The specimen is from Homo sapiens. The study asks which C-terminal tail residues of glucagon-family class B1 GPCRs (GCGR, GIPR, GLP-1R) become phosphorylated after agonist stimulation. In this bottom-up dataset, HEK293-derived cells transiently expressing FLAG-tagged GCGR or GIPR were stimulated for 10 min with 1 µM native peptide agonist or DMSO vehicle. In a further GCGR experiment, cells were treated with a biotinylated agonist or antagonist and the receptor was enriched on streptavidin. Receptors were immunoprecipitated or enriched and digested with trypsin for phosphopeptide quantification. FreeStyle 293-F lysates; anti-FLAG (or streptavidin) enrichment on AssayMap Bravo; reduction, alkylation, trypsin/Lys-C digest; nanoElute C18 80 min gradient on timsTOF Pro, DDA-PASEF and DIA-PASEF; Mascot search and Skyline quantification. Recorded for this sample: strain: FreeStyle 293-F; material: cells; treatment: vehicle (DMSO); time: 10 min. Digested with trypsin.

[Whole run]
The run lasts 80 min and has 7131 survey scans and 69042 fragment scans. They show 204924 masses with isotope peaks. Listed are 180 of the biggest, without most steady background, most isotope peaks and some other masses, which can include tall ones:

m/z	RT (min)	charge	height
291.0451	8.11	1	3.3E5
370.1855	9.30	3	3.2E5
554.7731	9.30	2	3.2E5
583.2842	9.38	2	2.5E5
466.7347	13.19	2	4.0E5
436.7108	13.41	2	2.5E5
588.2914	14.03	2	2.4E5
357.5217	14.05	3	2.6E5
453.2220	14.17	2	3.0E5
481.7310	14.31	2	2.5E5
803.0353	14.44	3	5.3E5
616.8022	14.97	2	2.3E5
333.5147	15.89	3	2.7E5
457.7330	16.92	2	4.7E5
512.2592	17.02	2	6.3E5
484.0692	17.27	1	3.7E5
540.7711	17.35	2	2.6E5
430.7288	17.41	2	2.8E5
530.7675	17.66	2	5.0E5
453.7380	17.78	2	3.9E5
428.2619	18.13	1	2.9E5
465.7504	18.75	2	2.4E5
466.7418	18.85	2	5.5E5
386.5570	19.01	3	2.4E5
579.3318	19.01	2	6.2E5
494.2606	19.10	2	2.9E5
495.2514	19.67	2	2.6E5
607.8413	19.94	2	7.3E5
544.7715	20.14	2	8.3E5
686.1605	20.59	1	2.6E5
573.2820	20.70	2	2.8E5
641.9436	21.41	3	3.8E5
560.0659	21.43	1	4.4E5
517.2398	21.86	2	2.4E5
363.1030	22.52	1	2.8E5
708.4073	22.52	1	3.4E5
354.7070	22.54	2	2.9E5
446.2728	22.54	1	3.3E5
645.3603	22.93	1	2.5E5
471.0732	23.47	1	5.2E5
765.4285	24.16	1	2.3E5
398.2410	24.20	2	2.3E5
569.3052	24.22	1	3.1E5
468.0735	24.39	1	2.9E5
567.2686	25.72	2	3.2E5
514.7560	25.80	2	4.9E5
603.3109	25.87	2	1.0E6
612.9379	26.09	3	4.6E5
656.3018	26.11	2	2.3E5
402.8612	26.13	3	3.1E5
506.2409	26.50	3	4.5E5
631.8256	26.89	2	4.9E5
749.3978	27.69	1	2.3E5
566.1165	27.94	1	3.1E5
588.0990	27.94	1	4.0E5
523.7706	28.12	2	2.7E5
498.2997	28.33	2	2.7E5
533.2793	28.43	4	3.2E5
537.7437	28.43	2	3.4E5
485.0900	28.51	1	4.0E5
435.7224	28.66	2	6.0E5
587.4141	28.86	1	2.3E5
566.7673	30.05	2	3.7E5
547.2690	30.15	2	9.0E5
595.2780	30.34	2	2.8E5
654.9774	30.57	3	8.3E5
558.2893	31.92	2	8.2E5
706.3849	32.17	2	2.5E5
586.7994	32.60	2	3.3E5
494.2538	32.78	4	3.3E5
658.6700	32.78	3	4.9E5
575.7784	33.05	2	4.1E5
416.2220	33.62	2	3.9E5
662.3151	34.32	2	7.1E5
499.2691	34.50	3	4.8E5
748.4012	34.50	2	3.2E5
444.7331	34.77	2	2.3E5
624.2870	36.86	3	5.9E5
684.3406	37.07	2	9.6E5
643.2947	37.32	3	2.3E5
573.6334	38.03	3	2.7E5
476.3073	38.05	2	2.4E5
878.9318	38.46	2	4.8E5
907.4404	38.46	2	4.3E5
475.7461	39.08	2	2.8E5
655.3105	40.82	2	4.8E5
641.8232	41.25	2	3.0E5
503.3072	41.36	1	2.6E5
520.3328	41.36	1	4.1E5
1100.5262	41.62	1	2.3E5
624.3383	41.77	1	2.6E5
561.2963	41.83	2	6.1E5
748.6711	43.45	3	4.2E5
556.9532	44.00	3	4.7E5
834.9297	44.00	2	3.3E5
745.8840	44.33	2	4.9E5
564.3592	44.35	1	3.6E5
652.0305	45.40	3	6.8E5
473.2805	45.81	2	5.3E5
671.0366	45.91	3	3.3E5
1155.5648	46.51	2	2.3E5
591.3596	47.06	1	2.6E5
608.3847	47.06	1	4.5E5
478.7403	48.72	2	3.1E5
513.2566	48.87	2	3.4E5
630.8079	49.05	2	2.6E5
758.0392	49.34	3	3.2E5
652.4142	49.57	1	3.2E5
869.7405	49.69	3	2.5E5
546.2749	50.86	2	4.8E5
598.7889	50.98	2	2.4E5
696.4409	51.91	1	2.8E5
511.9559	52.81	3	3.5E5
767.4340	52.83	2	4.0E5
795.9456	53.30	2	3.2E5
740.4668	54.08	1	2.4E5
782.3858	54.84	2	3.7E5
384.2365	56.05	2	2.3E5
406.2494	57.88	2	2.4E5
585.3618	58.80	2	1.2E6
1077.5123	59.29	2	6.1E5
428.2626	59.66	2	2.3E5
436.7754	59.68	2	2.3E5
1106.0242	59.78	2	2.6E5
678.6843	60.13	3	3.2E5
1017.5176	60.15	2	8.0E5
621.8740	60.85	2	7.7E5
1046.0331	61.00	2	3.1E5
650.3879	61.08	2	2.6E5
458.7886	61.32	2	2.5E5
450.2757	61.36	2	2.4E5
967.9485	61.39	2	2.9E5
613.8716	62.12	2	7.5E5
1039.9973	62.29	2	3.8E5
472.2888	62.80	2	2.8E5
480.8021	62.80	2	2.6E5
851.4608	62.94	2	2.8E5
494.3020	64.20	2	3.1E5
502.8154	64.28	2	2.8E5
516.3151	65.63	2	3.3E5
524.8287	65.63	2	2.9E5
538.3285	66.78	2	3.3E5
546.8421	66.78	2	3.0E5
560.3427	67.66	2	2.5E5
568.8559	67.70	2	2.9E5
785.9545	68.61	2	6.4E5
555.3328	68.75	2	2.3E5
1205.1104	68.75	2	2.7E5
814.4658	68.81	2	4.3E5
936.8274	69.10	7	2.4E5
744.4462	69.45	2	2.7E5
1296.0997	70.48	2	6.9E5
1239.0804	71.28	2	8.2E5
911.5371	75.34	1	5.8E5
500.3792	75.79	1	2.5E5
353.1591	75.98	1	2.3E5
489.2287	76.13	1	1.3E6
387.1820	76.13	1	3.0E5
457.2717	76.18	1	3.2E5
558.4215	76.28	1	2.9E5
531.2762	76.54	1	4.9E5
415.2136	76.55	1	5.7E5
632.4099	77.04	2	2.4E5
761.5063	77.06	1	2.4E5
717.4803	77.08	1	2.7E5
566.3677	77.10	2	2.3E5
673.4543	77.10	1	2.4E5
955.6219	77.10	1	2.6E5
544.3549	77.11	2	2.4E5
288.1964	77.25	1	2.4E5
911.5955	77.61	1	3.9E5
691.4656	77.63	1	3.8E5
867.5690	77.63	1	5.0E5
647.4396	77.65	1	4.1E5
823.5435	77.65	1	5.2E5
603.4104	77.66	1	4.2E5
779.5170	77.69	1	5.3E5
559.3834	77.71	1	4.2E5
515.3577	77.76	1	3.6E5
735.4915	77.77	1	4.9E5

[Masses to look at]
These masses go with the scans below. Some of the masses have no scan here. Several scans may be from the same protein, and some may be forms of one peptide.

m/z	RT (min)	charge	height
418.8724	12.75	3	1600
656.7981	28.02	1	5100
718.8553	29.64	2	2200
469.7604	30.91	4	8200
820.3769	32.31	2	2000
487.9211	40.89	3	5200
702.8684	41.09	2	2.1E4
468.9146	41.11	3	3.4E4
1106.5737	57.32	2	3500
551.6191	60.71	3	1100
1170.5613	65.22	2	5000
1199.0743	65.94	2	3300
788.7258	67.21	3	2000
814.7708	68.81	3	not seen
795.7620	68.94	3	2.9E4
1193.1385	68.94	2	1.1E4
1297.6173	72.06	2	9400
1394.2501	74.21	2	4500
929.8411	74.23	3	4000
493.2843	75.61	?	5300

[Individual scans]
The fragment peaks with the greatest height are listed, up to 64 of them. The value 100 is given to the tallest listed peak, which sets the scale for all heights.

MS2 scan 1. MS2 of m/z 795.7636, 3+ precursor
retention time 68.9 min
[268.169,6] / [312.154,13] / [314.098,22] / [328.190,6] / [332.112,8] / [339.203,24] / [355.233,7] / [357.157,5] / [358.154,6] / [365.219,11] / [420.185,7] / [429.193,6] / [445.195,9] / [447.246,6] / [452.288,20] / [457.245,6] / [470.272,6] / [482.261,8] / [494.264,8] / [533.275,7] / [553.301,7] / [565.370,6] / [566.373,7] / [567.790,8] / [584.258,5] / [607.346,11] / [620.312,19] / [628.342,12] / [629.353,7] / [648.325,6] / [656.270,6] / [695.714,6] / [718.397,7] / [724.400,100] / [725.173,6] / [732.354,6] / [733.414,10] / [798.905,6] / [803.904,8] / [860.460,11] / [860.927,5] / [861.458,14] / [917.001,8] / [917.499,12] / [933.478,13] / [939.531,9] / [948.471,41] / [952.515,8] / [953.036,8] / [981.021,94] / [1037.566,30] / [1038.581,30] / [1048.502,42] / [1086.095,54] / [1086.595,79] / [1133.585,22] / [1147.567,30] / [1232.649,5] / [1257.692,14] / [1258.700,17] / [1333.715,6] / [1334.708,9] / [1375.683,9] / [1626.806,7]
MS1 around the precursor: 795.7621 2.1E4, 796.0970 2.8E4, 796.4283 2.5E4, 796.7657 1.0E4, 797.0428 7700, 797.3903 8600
Marked peaks: 365.219: y3, 494.264: y4, 607.346: y5, 948.471: y8, 1133.585: y10, 1232.649: y11, 1333.715: y12, 803.904: y14^2, 860.460: y15^2, 917.001: y16^2, 952.515: y17^2, 981.021: y18^2, 1037.566: y19^2, 1086.095: y20^2, 724.400: y20^3, 312.154: b3, 482.261: b5, 553.301: b6, 268.169: int(PIG), 339.203: int(PIGA), 355.233: int(IGAI), 452.288: int(PIGAI), 565.370: int(PIGAII), 584.258: int(PEDIE), 917.499: y16^2 isotope, 1086.595: y20^2 isotope, 1334.708: y12 isotope
Potential peptides:
1. DVPIGAIIC[+57.0215]ITVGKPEDIEAFK (prob. 0.99)
From: Dihydrolipoyllysine-residue acetyltransferase component of pyruvate dehydrogenase complex, mitochondrial (DLAT, P10515)

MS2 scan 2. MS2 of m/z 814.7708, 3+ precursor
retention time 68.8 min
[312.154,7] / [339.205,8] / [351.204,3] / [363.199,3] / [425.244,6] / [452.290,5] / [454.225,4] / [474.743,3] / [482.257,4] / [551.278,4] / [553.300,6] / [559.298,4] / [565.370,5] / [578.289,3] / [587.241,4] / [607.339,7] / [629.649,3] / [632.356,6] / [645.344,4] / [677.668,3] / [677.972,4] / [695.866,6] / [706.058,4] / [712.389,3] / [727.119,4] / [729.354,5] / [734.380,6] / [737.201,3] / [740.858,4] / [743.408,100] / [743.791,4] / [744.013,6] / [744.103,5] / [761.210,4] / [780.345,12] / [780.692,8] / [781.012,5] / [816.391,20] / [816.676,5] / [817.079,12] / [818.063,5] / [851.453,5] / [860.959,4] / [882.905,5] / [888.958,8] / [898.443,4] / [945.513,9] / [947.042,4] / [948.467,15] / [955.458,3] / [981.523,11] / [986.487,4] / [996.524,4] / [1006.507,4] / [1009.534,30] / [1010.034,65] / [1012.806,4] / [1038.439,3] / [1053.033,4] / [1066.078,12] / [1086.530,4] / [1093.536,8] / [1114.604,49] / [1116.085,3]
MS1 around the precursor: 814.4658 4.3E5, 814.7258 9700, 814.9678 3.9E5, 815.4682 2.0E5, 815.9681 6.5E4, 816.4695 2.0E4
Relative to scan 1, the neutral mass is about 57.02 Da heavier. Shared peaks include scan 1's b3, b5, b6, y5 and y8. Moved by the same mass, divided by the ion's charge: scan 1's y15^2 to 888.958, y16^2 to 945.513, y18^2 to 1009.534, y19^2 to 1066.078, y20^2 to 1114.604.
Marked peaks: 607.339: y5, 948.467: y8, 474.743: y8^2, 645.344: y11^2, 695.866: y12^2, 888.958: y15^2, 945.513: y16^2, 1009.534: y18^2, 1066.078: y19^2, 1114.604: y20^2, 312.154: b3, 425.244: b4, 482.257: b5, 553.300: b6, 860.959: b16^2, 743.408: y13-H2O^2, 339.205: int(PIGA), 452.290: int(PIGAI), 565.370: int(PIGAII), 1010.034: y18^2 isotope
Potential peptides:
1. DVPIGAIIC[+57.0215]ITVGK[+57.0215]PEDIEAFK (prob. 0.70)
From: Dihydrolipoyllysine-residue acetyltransferase component of pyruvate dehydrogenase complex, mitochondrial (DLAT, P10515), if the peptide is right

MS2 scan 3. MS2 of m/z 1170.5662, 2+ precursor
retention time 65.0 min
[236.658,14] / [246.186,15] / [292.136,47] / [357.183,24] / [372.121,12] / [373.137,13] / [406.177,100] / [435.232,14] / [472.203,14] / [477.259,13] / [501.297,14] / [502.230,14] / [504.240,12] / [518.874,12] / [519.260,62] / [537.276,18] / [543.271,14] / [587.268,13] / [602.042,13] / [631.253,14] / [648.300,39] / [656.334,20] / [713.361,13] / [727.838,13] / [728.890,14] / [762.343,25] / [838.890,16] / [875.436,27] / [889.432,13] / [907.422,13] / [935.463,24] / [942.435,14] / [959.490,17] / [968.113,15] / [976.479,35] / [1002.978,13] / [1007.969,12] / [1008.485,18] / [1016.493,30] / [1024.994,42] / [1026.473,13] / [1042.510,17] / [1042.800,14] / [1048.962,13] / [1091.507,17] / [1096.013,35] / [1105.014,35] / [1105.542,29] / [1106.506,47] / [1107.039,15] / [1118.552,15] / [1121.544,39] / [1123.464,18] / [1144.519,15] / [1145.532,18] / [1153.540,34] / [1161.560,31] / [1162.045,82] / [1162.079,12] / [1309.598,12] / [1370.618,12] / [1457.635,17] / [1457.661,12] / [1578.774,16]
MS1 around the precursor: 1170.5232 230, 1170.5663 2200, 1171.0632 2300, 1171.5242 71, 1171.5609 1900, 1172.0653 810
Marked peaks: 292.136: y2, 406.177: y3, 519.260: y4, 648.300: y5, 762.343: y6, 875.436: y7, 976.479: y8, 373.137: b3, 472.203: b4, 907.422: b8, 1008.485: b9, 1121.544: b10, 1578.774: b14, 1024.994: b18^2, 1105.014: b19^2, 502.230: y4-NH3, 889.432: b8-H2O, 1016.493: b18-NH3^2, 1096.013: b19-H2O^2, 1161.560: parent-H2O^2, 1162.045: parent-NH3^2
Potential peptides:
1. EENVGLHQTLDQTLNELNC[+57.0215]I (prob. 0.99)
From: Tropomyosin alpha-4 chain (TPM4, P67936)

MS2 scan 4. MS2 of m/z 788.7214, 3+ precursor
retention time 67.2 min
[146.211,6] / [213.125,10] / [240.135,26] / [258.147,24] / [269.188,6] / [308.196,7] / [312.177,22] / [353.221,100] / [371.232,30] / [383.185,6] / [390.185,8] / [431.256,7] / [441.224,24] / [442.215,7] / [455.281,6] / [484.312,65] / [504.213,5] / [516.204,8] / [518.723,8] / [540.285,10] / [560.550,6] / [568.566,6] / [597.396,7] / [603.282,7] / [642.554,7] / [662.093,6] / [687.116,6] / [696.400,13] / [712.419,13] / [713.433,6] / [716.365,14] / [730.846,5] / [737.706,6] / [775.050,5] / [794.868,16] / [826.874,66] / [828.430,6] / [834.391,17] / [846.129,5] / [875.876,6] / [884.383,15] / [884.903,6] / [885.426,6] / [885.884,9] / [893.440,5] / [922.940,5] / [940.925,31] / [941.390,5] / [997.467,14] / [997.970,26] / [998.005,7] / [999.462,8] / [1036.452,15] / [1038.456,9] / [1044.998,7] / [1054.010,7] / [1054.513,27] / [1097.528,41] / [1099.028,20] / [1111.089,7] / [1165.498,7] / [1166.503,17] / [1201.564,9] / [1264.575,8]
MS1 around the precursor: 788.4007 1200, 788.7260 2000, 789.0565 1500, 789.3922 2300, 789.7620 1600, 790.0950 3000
Marked peaks: 312.177: y2, 441.224: y3, 540.285: y4, 834.391: y6, 1036.452: y8, 518.723: y8^2, 1165.498: y9, 1264.575: y10, 826.874: y14^2, 884.383: y15^2, 940.925: y16^2, 997.467: y17^2, 1054.010: y18^2, 1097.528: y19^2, 258.147: b2, 371.232: b3, 484.312: b4, 597.396: b5, 712.419: b6, 885.426: y7-CH4SO, 794.868: y14-CH4SO^2, 875.876: y15-NH3^2, 1044.998: y18-H2O^2, 240.135: b2-H2O, 353.221: b3-H2O, 997.970: y17^2 isotope
Potential peptides:
1. [+57.0215]-ISLLLDPGSFVESDM[+15.9949]FVEHR (prob. 0.90)
From: Propionyl-CoA carboxylase beta chain, mitochondrial (PCCB, P05166)

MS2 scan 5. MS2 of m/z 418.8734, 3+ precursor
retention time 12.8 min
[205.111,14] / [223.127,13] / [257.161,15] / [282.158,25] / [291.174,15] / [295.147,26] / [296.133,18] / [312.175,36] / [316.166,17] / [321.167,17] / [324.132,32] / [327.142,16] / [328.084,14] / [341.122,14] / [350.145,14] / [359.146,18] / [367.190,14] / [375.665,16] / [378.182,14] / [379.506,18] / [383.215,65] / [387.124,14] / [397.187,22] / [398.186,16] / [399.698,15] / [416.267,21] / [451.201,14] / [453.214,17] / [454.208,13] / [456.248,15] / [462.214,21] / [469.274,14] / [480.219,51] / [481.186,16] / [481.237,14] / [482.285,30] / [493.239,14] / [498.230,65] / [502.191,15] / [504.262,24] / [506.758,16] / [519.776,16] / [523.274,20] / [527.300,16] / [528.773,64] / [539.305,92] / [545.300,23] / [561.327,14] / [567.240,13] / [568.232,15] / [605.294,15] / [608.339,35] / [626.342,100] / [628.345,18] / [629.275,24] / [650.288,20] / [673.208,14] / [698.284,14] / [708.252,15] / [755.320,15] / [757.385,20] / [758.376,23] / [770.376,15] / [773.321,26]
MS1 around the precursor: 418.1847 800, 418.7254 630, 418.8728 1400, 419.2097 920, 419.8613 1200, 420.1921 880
Marked peaks: 312.175: y2, 383.215: y3, 482.285: y4, 539.305: y5, 626.342: y6, 757.385: y7, 296.133: b2, 397.187: b3, 498.230: b4, 629.275: b5, 773.321: b7, 295.147: y2-NH3, 480.219: b4-H2O, 698.284: b6-H2O, 755.320: b7-H2O
Potential peptides:
1. [+57.0215]-THTTMSGVAHR (prob. 0.70)
From: Propionyl-CoA carboxylase beta chain, mitochondrial (PCCB, P05166), if the peptide is right

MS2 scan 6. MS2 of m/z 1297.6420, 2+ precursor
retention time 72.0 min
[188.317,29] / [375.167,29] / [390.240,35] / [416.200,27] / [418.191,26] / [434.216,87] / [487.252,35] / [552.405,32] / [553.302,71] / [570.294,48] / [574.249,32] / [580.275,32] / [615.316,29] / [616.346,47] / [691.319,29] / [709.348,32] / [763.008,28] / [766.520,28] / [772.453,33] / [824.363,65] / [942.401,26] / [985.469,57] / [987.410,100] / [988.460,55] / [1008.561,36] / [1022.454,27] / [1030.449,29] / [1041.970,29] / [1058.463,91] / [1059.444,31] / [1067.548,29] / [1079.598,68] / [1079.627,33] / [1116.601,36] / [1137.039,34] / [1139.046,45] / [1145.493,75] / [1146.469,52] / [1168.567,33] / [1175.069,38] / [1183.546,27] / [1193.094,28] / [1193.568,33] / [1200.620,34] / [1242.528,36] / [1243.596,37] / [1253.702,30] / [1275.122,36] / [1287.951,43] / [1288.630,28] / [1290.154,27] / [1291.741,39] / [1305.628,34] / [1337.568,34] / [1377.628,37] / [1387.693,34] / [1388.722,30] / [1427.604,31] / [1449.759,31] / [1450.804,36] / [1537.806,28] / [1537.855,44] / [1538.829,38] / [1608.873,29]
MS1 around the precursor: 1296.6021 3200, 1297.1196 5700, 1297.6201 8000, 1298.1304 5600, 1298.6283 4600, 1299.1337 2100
Marked peaks: 390.240: y4, 553.302: y5, 1008.561: y9, 1079.598: y10, 580.275: b4, 987.410: b7, 1058.463: b8, 1145.493: b9, 1242.528: b10, 691.319: b5-H2O, 1030.449: a8, 1288.630: parent-H2O^2
Potential peptides:
1. [+57.0215]-FDIFEDYASPTTAAQTLLYTAAK (prob. 0.35)
From: Importin-8 (IPO8, O15397), if the peptide is right

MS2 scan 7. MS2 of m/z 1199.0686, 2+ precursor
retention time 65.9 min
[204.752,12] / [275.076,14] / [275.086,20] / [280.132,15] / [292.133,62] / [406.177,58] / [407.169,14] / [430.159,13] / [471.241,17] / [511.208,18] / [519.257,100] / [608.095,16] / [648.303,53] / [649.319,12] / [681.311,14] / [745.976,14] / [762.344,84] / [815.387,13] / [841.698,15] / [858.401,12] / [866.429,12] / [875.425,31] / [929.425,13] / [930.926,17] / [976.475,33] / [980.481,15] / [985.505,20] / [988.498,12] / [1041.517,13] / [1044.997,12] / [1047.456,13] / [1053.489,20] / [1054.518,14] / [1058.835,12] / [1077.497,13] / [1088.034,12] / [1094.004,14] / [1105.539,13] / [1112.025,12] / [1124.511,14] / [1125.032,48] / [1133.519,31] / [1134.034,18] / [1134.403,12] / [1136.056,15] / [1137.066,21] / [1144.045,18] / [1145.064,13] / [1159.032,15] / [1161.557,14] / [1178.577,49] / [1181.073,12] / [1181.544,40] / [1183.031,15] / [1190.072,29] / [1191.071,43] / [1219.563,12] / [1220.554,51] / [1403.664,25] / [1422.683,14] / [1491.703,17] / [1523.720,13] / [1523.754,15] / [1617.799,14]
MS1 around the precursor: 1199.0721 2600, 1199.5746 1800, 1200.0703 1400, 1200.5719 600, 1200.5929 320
Marked peaks: 292.133: y2, 406.177: y3, 519.257: y4, 648.303: y5, 762.344: y6, 875.425: y7, 976.475: y8, 1219.563: y10, 1041.517: y18^2, 430.159: b3, 1178.577: b10, 1133.519: b19^2, 858.401: y7-NH3, 511.208: b4-H2O, 681.311: b6-H2O, 1161.557: b10-NH3, 1403.664: b12-H2O, 1617.799: b14-H2O, 866.429: b15-H2O^2, 930.926: b16-H2O^2, 1044.997: b18-NH3^2, 1124.511: b19-H2O^2, 1190.072: parent-H2O^2
Potential peptides:
1. EE[+57.0215]NVGLHQTLDQTLNELNC[+57.0215]I (prob. 0.30)
2. E[+57.0215]ENVGLHQTLDQTLNELNC[+57.0215]I (prob. 0.25)
3. [+57.0215]-EENVGLHQTLDQTLNELNC[+57.0215]I (prob. 0.05)
From: Tropomyosin alpha-4 chain (TPM4, P67936), if the peptide is right

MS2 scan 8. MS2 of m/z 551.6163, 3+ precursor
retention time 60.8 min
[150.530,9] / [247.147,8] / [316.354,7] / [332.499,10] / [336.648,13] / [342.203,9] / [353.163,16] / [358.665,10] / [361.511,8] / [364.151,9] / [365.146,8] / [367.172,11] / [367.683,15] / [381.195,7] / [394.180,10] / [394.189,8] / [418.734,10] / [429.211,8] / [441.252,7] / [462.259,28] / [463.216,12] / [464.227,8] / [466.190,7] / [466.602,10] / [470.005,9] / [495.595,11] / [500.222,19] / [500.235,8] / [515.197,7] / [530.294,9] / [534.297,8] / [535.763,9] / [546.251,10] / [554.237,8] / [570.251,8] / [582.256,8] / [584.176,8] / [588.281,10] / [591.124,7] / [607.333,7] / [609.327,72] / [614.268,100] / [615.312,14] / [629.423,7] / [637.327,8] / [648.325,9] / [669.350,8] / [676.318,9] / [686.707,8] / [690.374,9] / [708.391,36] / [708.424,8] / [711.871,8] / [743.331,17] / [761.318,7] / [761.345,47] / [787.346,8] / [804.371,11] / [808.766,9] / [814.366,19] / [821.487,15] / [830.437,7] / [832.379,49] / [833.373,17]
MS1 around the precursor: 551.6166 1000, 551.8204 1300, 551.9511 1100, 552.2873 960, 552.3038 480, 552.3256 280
Marked peaks: 462.259: y4, 609.327: y5, 708.391: y6, 821.487: y7, 353.163: b3, 500.222: b4, 614.268: b5, 761.345: b6, 832.379: b7, 690.374: y6-H2O, 743.331: b6-H2O, 814.366: b7-H2O, 464.227: b8-H2O^2, 247.147: int(VF), 364.151: int(FTD), 546.251: int(HFNF)
Potential peptides:
1. [+57.0215]-GTHFNFAIVFTDVK (prob. 0.70)
2. GTH[+57.0215]FNFAIVFTDVK (prob. 0.05)
From: Histone deacetylase complex subunit SAP18 (SAP18, O00422), if the peptide is right

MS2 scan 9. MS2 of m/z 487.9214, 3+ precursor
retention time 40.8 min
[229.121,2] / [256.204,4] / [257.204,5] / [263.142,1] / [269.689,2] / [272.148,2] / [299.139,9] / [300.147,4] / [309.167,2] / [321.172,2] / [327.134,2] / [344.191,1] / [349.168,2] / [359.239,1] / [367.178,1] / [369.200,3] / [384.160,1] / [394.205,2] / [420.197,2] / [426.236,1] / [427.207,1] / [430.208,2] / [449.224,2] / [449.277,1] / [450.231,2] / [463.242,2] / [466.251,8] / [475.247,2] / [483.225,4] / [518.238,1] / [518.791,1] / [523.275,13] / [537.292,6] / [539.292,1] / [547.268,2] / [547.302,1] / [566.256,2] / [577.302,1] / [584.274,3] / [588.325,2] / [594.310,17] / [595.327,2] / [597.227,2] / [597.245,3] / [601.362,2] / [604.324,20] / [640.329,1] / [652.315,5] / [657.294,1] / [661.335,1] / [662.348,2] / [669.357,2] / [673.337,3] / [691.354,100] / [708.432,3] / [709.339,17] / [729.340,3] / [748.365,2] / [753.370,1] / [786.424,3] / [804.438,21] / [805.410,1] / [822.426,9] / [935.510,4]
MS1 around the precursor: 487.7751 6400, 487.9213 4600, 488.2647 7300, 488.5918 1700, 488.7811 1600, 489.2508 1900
Marked peaks: 369.200: y2, 523.275: y4, 594.310: y5, 709.339: y6, 822.426: y7, 935.510: y8, 327.134: b2, 640.329: b5, 299.139: a2, 420.197: int(APGH[+57.0215])
Potential peptides:
1. YYVTIIDAPGH[+57.0215]R (prob. 0.35)
2. YYVTIID[+57.0215]APGHR (prob. 0.25)
3. [+57.0215]-YYVTIIDAPGHR (prob. 0.15)
From: Elongation factor 1-alpha 1 (EEF1A1, P68104) (or a close relative), if the peptide is right

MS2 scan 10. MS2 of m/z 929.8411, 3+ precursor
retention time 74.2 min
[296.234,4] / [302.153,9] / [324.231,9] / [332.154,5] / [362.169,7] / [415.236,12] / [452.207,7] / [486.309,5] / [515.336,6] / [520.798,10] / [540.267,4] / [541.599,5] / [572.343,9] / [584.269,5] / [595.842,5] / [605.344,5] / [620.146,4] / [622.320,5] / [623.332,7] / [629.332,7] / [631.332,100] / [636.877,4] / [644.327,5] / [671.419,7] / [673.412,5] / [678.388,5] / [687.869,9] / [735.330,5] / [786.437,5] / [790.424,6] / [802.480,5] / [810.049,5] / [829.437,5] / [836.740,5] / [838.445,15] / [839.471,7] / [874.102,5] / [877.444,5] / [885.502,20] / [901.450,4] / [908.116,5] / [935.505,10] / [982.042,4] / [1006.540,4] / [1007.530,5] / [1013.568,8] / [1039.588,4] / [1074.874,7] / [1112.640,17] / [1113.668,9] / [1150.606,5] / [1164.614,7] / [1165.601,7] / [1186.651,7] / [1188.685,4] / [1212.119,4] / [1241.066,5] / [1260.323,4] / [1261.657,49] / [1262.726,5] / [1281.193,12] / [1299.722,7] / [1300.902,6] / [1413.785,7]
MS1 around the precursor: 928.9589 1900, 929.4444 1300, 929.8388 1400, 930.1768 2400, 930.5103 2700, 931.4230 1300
Marked peaks: 515.336: y5, 678.388: y6, 935.505: y8, 1006.540: y9, 1164.614: y11, 1261.657: y12, 631.332: y12^2, 687.869: y13^2, 838.445: y16^2, 1013.568: b9, 1112.640: b10, 1413.785: b13, 790.424: y7-NH3, 622.320: y12-H2O^2, 829.437: y16-H2O^2, 302.153: int(PGF), 324.231: int(IPL), 415.236: int(PGFL), 572.343: int(PLITF), 584.269: int(PGTAQE), 671.419: int(PLITFV)
Potential peptides:
1. NIPLITFVDVPGFLPGTAQEYGGIIR (prob. 0.90)
From: Propionyl-CoA carboxylase beta chain, mitochondrial (PCCB, P05166)

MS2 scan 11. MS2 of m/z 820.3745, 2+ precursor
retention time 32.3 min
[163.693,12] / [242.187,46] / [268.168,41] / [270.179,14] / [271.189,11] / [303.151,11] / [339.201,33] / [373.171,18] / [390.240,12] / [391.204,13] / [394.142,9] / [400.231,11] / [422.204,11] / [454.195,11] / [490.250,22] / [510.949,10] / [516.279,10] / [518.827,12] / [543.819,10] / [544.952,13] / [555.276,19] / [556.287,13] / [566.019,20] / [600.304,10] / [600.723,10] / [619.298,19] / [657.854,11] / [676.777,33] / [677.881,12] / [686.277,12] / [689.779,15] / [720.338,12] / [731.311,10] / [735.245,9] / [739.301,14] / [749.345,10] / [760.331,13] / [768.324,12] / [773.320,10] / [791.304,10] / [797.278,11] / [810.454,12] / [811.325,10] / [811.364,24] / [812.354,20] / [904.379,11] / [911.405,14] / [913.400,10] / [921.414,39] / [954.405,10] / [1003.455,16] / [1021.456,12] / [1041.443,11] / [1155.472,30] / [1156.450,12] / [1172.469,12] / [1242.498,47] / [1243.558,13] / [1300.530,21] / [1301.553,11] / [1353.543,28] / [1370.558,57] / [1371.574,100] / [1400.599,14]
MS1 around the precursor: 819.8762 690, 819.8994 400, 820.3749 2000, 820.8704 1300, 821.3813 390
Marked peaks: 490.250: y4, 619.298: y5, 911.405: y7, 1155.472: y9, 1242.498: y10, 1370.558: y11, 270.179: b2, 600.304: b5, 1021.456: b8, 373.171: y3-H2O, 731.311: y6-NH3, 1353.543: y11-NH3, 676.777: y11-H2O^2, 1003.455: b8-H2O, 242.187: a2, 811.364: parent-H2O^2
Potential peptides:
1. [+57.0215]-VLQSDEYEEVEDK (prob. 0.55)
From: Importin-8 (IPO8, O15397), if the peptide is right

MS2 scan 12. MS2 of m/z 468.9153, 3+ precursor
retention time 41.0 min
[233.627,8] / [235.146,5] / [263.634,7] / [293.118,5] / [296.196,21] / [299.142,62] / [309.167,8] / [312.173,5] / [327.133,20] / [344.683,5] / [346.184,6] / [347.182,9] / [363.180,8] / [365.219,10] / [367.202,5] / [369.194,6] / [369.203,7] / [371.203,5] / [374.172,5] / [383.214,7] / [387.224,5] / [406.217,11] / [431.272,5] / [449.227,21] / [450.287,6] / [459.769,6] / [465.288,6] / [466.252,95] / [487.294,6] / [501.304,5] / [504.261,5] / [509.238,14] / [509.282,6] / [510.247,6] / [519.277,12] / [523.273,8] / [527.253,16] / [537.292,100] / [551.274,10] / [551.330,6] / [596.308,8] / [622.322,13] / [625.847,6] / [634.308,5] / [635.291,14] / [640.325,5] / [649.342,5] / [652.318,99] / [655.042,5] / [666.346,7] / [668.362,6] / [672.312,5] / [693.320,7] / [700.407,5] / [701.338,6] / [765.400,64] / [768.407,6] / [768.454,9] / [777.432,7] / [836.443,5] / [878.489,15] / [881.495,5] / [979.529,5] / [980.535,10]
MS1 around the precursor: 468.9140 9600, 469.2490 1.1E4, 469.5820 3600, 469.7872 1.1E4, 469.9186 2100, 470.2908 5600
Marked peaks: 312.173: y2, 369.203: y3, 466.252: y4, 233.627: y4^2, 537.292: y5, 652.318: y6, 765.400: y7, 878.489: y8, 979.529: y9, 327.133: b2, 527.253: b4, 640.325: b5, 449.227: y4-NH3, 634.308: y6-H2O, 635.291: y6-NH3, 509.238: b4-H2O, 622.322: b5-H2O, 299.142: a2, 363.180: int(APGH)
Potential peptides:
1. YYVTIIDAPGHR (prob. 0.99)
From: Elongation factor 1-alpha 1 (EEF1A1, P68104) (or a close relative)

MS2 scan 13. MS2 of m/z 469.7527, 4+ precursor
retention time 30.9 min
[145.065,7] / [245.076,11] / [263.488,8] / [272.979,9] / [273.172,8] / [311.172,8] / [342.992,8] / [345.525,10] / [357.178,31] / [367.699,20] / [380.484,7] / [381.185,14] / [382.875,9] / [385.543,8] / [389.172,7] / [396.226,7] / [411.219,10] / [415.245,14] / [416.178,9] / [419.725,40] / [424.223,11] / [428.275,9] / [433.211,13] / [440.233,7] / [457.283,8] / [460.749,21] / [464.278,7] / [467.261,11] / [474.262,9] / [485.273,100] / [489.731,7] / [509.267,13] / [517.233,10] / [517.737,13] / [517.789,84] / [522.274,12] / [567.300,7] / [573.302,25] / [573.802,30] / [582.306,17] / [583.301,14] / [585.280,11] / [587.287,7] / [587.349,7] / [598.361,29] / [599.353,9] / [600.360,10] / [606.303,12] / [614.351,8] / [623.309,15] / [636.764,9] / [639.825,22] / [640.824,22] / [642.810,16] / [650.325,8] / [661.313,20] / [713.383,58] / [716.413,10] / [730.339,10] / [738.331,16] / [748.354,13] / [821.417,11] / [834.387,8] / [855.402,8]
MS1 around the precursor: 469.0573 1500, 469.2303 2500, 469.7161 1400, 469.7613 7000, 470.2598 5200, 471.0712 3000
Marked peaks: 428.275: y3, 614.351: y4, 419.725: y6^2, 517.789: y8^2, 345.525: y8^3, 582.306: y9^2, 639.825: y10^2, 583.301: y15^3, 485.273: b5, 598.361: b6, 713.383: b7, 367.699: y5-NH3^2, 821.417: y6-NH3, 411.219: y6-NH3^2, 460.749: y7-NH3^2, 509.267: y8-NH3^2, 573.302: y9-H2O^2, 573.802: y9-NH3^2, 396.226: b4-H2O, 467.261: b5-H2O, 623.309: b12-NH3^2, 245.076: int(DE), 357.178: int(PTSA)
Potential peptides:
1. KPTSALDEPVSHWRPR (prob. 0.99)
From: Lipid scramblase CLPTM1L (CLPTM1L, Q96KA5)

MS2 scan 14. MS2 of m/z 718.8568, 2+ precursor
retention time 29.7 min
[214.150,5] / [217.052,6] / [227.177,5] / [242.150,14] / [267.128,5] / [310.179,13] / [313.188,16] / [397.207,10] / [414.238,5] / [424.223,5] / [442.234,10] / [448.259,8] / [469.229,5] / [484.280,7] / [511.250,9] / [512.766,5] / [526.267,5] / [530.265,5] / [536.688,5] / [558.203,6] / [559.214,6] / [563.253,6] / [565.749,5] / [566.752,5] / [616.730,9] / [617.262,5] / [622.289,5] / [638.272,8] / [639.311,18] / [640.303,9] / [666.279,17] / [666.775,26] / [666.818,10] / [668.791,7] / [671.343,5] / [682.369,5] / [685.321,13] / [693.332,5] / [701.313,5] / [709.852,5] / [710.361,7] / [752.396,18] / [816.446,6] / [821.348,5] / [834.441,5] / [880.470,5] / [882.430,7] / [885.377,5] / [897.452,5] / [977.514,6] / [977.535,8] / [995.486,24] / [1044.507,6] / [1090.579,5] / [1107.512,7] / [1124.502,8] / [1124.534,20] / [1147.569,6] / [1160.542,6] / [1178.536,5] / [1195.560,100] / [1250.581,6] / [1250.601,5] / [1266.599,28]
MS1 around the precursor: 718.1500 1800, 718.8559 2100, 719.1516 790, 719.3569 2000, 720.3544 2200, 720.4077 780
Marked peaks: 310.179: y2, 397.207: y3, 639.311: y5, 752.396: y6, 995.486: y8, 1124.534: y9, 1195.560: y10, 1266.599: y11, 242.150: b2, 313.188: b3, 442.234: b4, 685.321: b6, 622.289: y5-NH3, 1107.512: y9-NH3, 1178.536: y10-NH3, 424.223: b4-H2O, 414.238: a4, 709.852: parent-H2O^2
Potential peptides:
1. [+57.0215]-IAAENELNQSYK (prob. 0.90)
From: Importin-8 (IPO8, O15397)

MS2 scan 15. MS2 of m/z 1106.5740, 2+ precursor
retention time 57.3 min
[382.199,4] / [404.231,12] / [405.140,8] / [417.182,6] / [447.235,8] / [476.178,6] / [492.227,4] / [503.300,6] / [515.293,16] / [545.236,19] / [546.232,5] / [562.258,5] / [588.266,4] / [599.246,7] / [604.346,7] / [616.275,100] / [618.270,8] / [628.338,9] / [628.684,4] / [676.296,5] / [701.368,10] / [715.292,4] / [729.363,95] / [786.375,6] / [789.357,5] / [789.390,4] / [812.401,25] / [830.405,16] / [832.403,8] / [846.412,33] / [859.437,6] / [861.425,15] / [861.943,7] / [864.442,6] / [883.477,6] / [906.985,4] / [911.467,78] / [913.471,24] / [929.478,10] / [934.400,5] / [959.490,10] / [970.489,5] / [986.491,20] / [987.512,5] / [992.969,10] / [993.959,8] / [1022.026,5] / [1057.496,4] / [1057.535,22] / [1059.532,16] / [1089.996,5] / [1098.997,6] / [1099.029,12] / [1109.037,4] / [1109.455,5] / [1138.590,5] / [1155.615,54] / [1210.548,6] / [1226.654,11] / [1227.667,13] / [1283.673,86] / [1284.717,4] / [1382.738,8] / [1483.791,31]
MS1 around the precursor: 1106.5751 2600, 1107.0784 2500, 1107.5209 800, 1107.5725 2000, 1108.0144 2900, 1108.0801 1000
Marked peaks: 447.235: y5, 562.258: y6, 676.296: y7, 789.390: y8, 846.412: y9, 959.490: y10, 1155.615: y12, 1226.654: y13, 1283.673: y14, 1382.738: y15, 1483.791: y16, 417.182: b3, 545.236: b4, 616.275: b5, 729.363: b6, 830.405: b7, 929.478: b8, 986.491: b9, 1057.535: b10, 1138.590: y12-NH3, 599.246: b5-NH3, 812.401: b7-H2O, 911.467: b8-H2O, 701.368: a6, 1227.667: y13 isotope
Potential peptides:
1. [+57.0215]-IMDQAITVGAPVIGLNDSGGAR (prob. 0.75)
From: Propionyl-CoA carboxylase beta chain, mitochondrial (PCCB, P05166), if the peptide is right

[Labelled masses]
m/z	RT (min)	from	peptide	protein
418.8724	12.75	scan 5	[+57.0215]-THTTMSGVAHR (uncertain)	PCCB, if the peptide is right
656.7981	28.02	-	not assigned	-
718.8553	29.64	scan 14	[+57.0215]-IAAENELNQSYK	IPO8
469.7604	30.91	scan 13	KPTSALDEPVSHWRPR	CLPTM1L
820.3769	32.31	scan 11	[+57.0215]-VLQSDEYEEVEDK (uncertain)	IPO8, if the peptide is right
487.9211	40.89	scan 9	YYVTIIDAPGH[+57.0215]R (only a guess)	EEF1A1 (or a close relative), if the peptide is right
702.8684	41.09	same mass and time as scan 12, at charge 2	YYVTIIDAPGHR	EEF1A1 (or a close relative)
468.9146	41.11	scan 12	YYVTIIDAPGHR	EEF1A1 (or a close relative)
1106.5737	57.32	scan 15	[+57.0215]-IMDQAITVGAPVIGLNDSGGAR (uncertain)	PCCB, if the peptide is right
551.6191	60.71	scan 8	[+57.0215]-GTHFNFAIVFTDVK (uncertain)	SAP18, if the peptide is right
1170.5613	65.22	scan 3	EENVGLHQTLDQTLNELNC[+57.0215]I	TPM4
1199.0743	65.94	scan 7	EE[+57.0215]NVGLHQTLDQTLNELNC[+57.0215]I (only a guess)	TPM4, if the peptide is right
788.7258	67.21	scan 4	[+57.0215]-ISLLLDPGSFVESDM[+15.9949]FVEHR	PCCB
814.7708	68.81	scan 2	DVPIGAIIC[+57.0215]ITVGK[+57.0215]PEDIEAFK (uncertain)	DLAT, if the peptide is right
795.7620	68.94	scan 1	DVPIGAIIC[+57.0215]ITVGKPEDIEAFK	DLAT
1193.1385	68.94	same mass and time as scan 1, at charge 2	DVPIGAIIC[+57.0215]ITVGKPEDIEAFK	DLAT
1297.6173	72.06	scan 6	[+57.0215]-FDIFEDYASPTTAAQTLLYTAAK (only a guess)	IPO8, if the peptide is right
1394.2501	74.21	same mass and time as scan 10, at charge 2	NIPLITFVDVPGFLPGTAQEYGGIIR	PCCB
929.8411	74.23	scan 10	NIPLITFVDVPGFLPGTAQEYGGIIR	PCCB
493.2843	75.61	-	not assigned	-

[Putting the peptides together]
- Scans 4 and 10: 2 peptides of Propionyl-CoA carboxylase beta chain, mitochondrial (PCCB, P05166). These scans cover residues 70-89 and 385-410 of its 539 residues. Scans 5 and 15 may belong here too.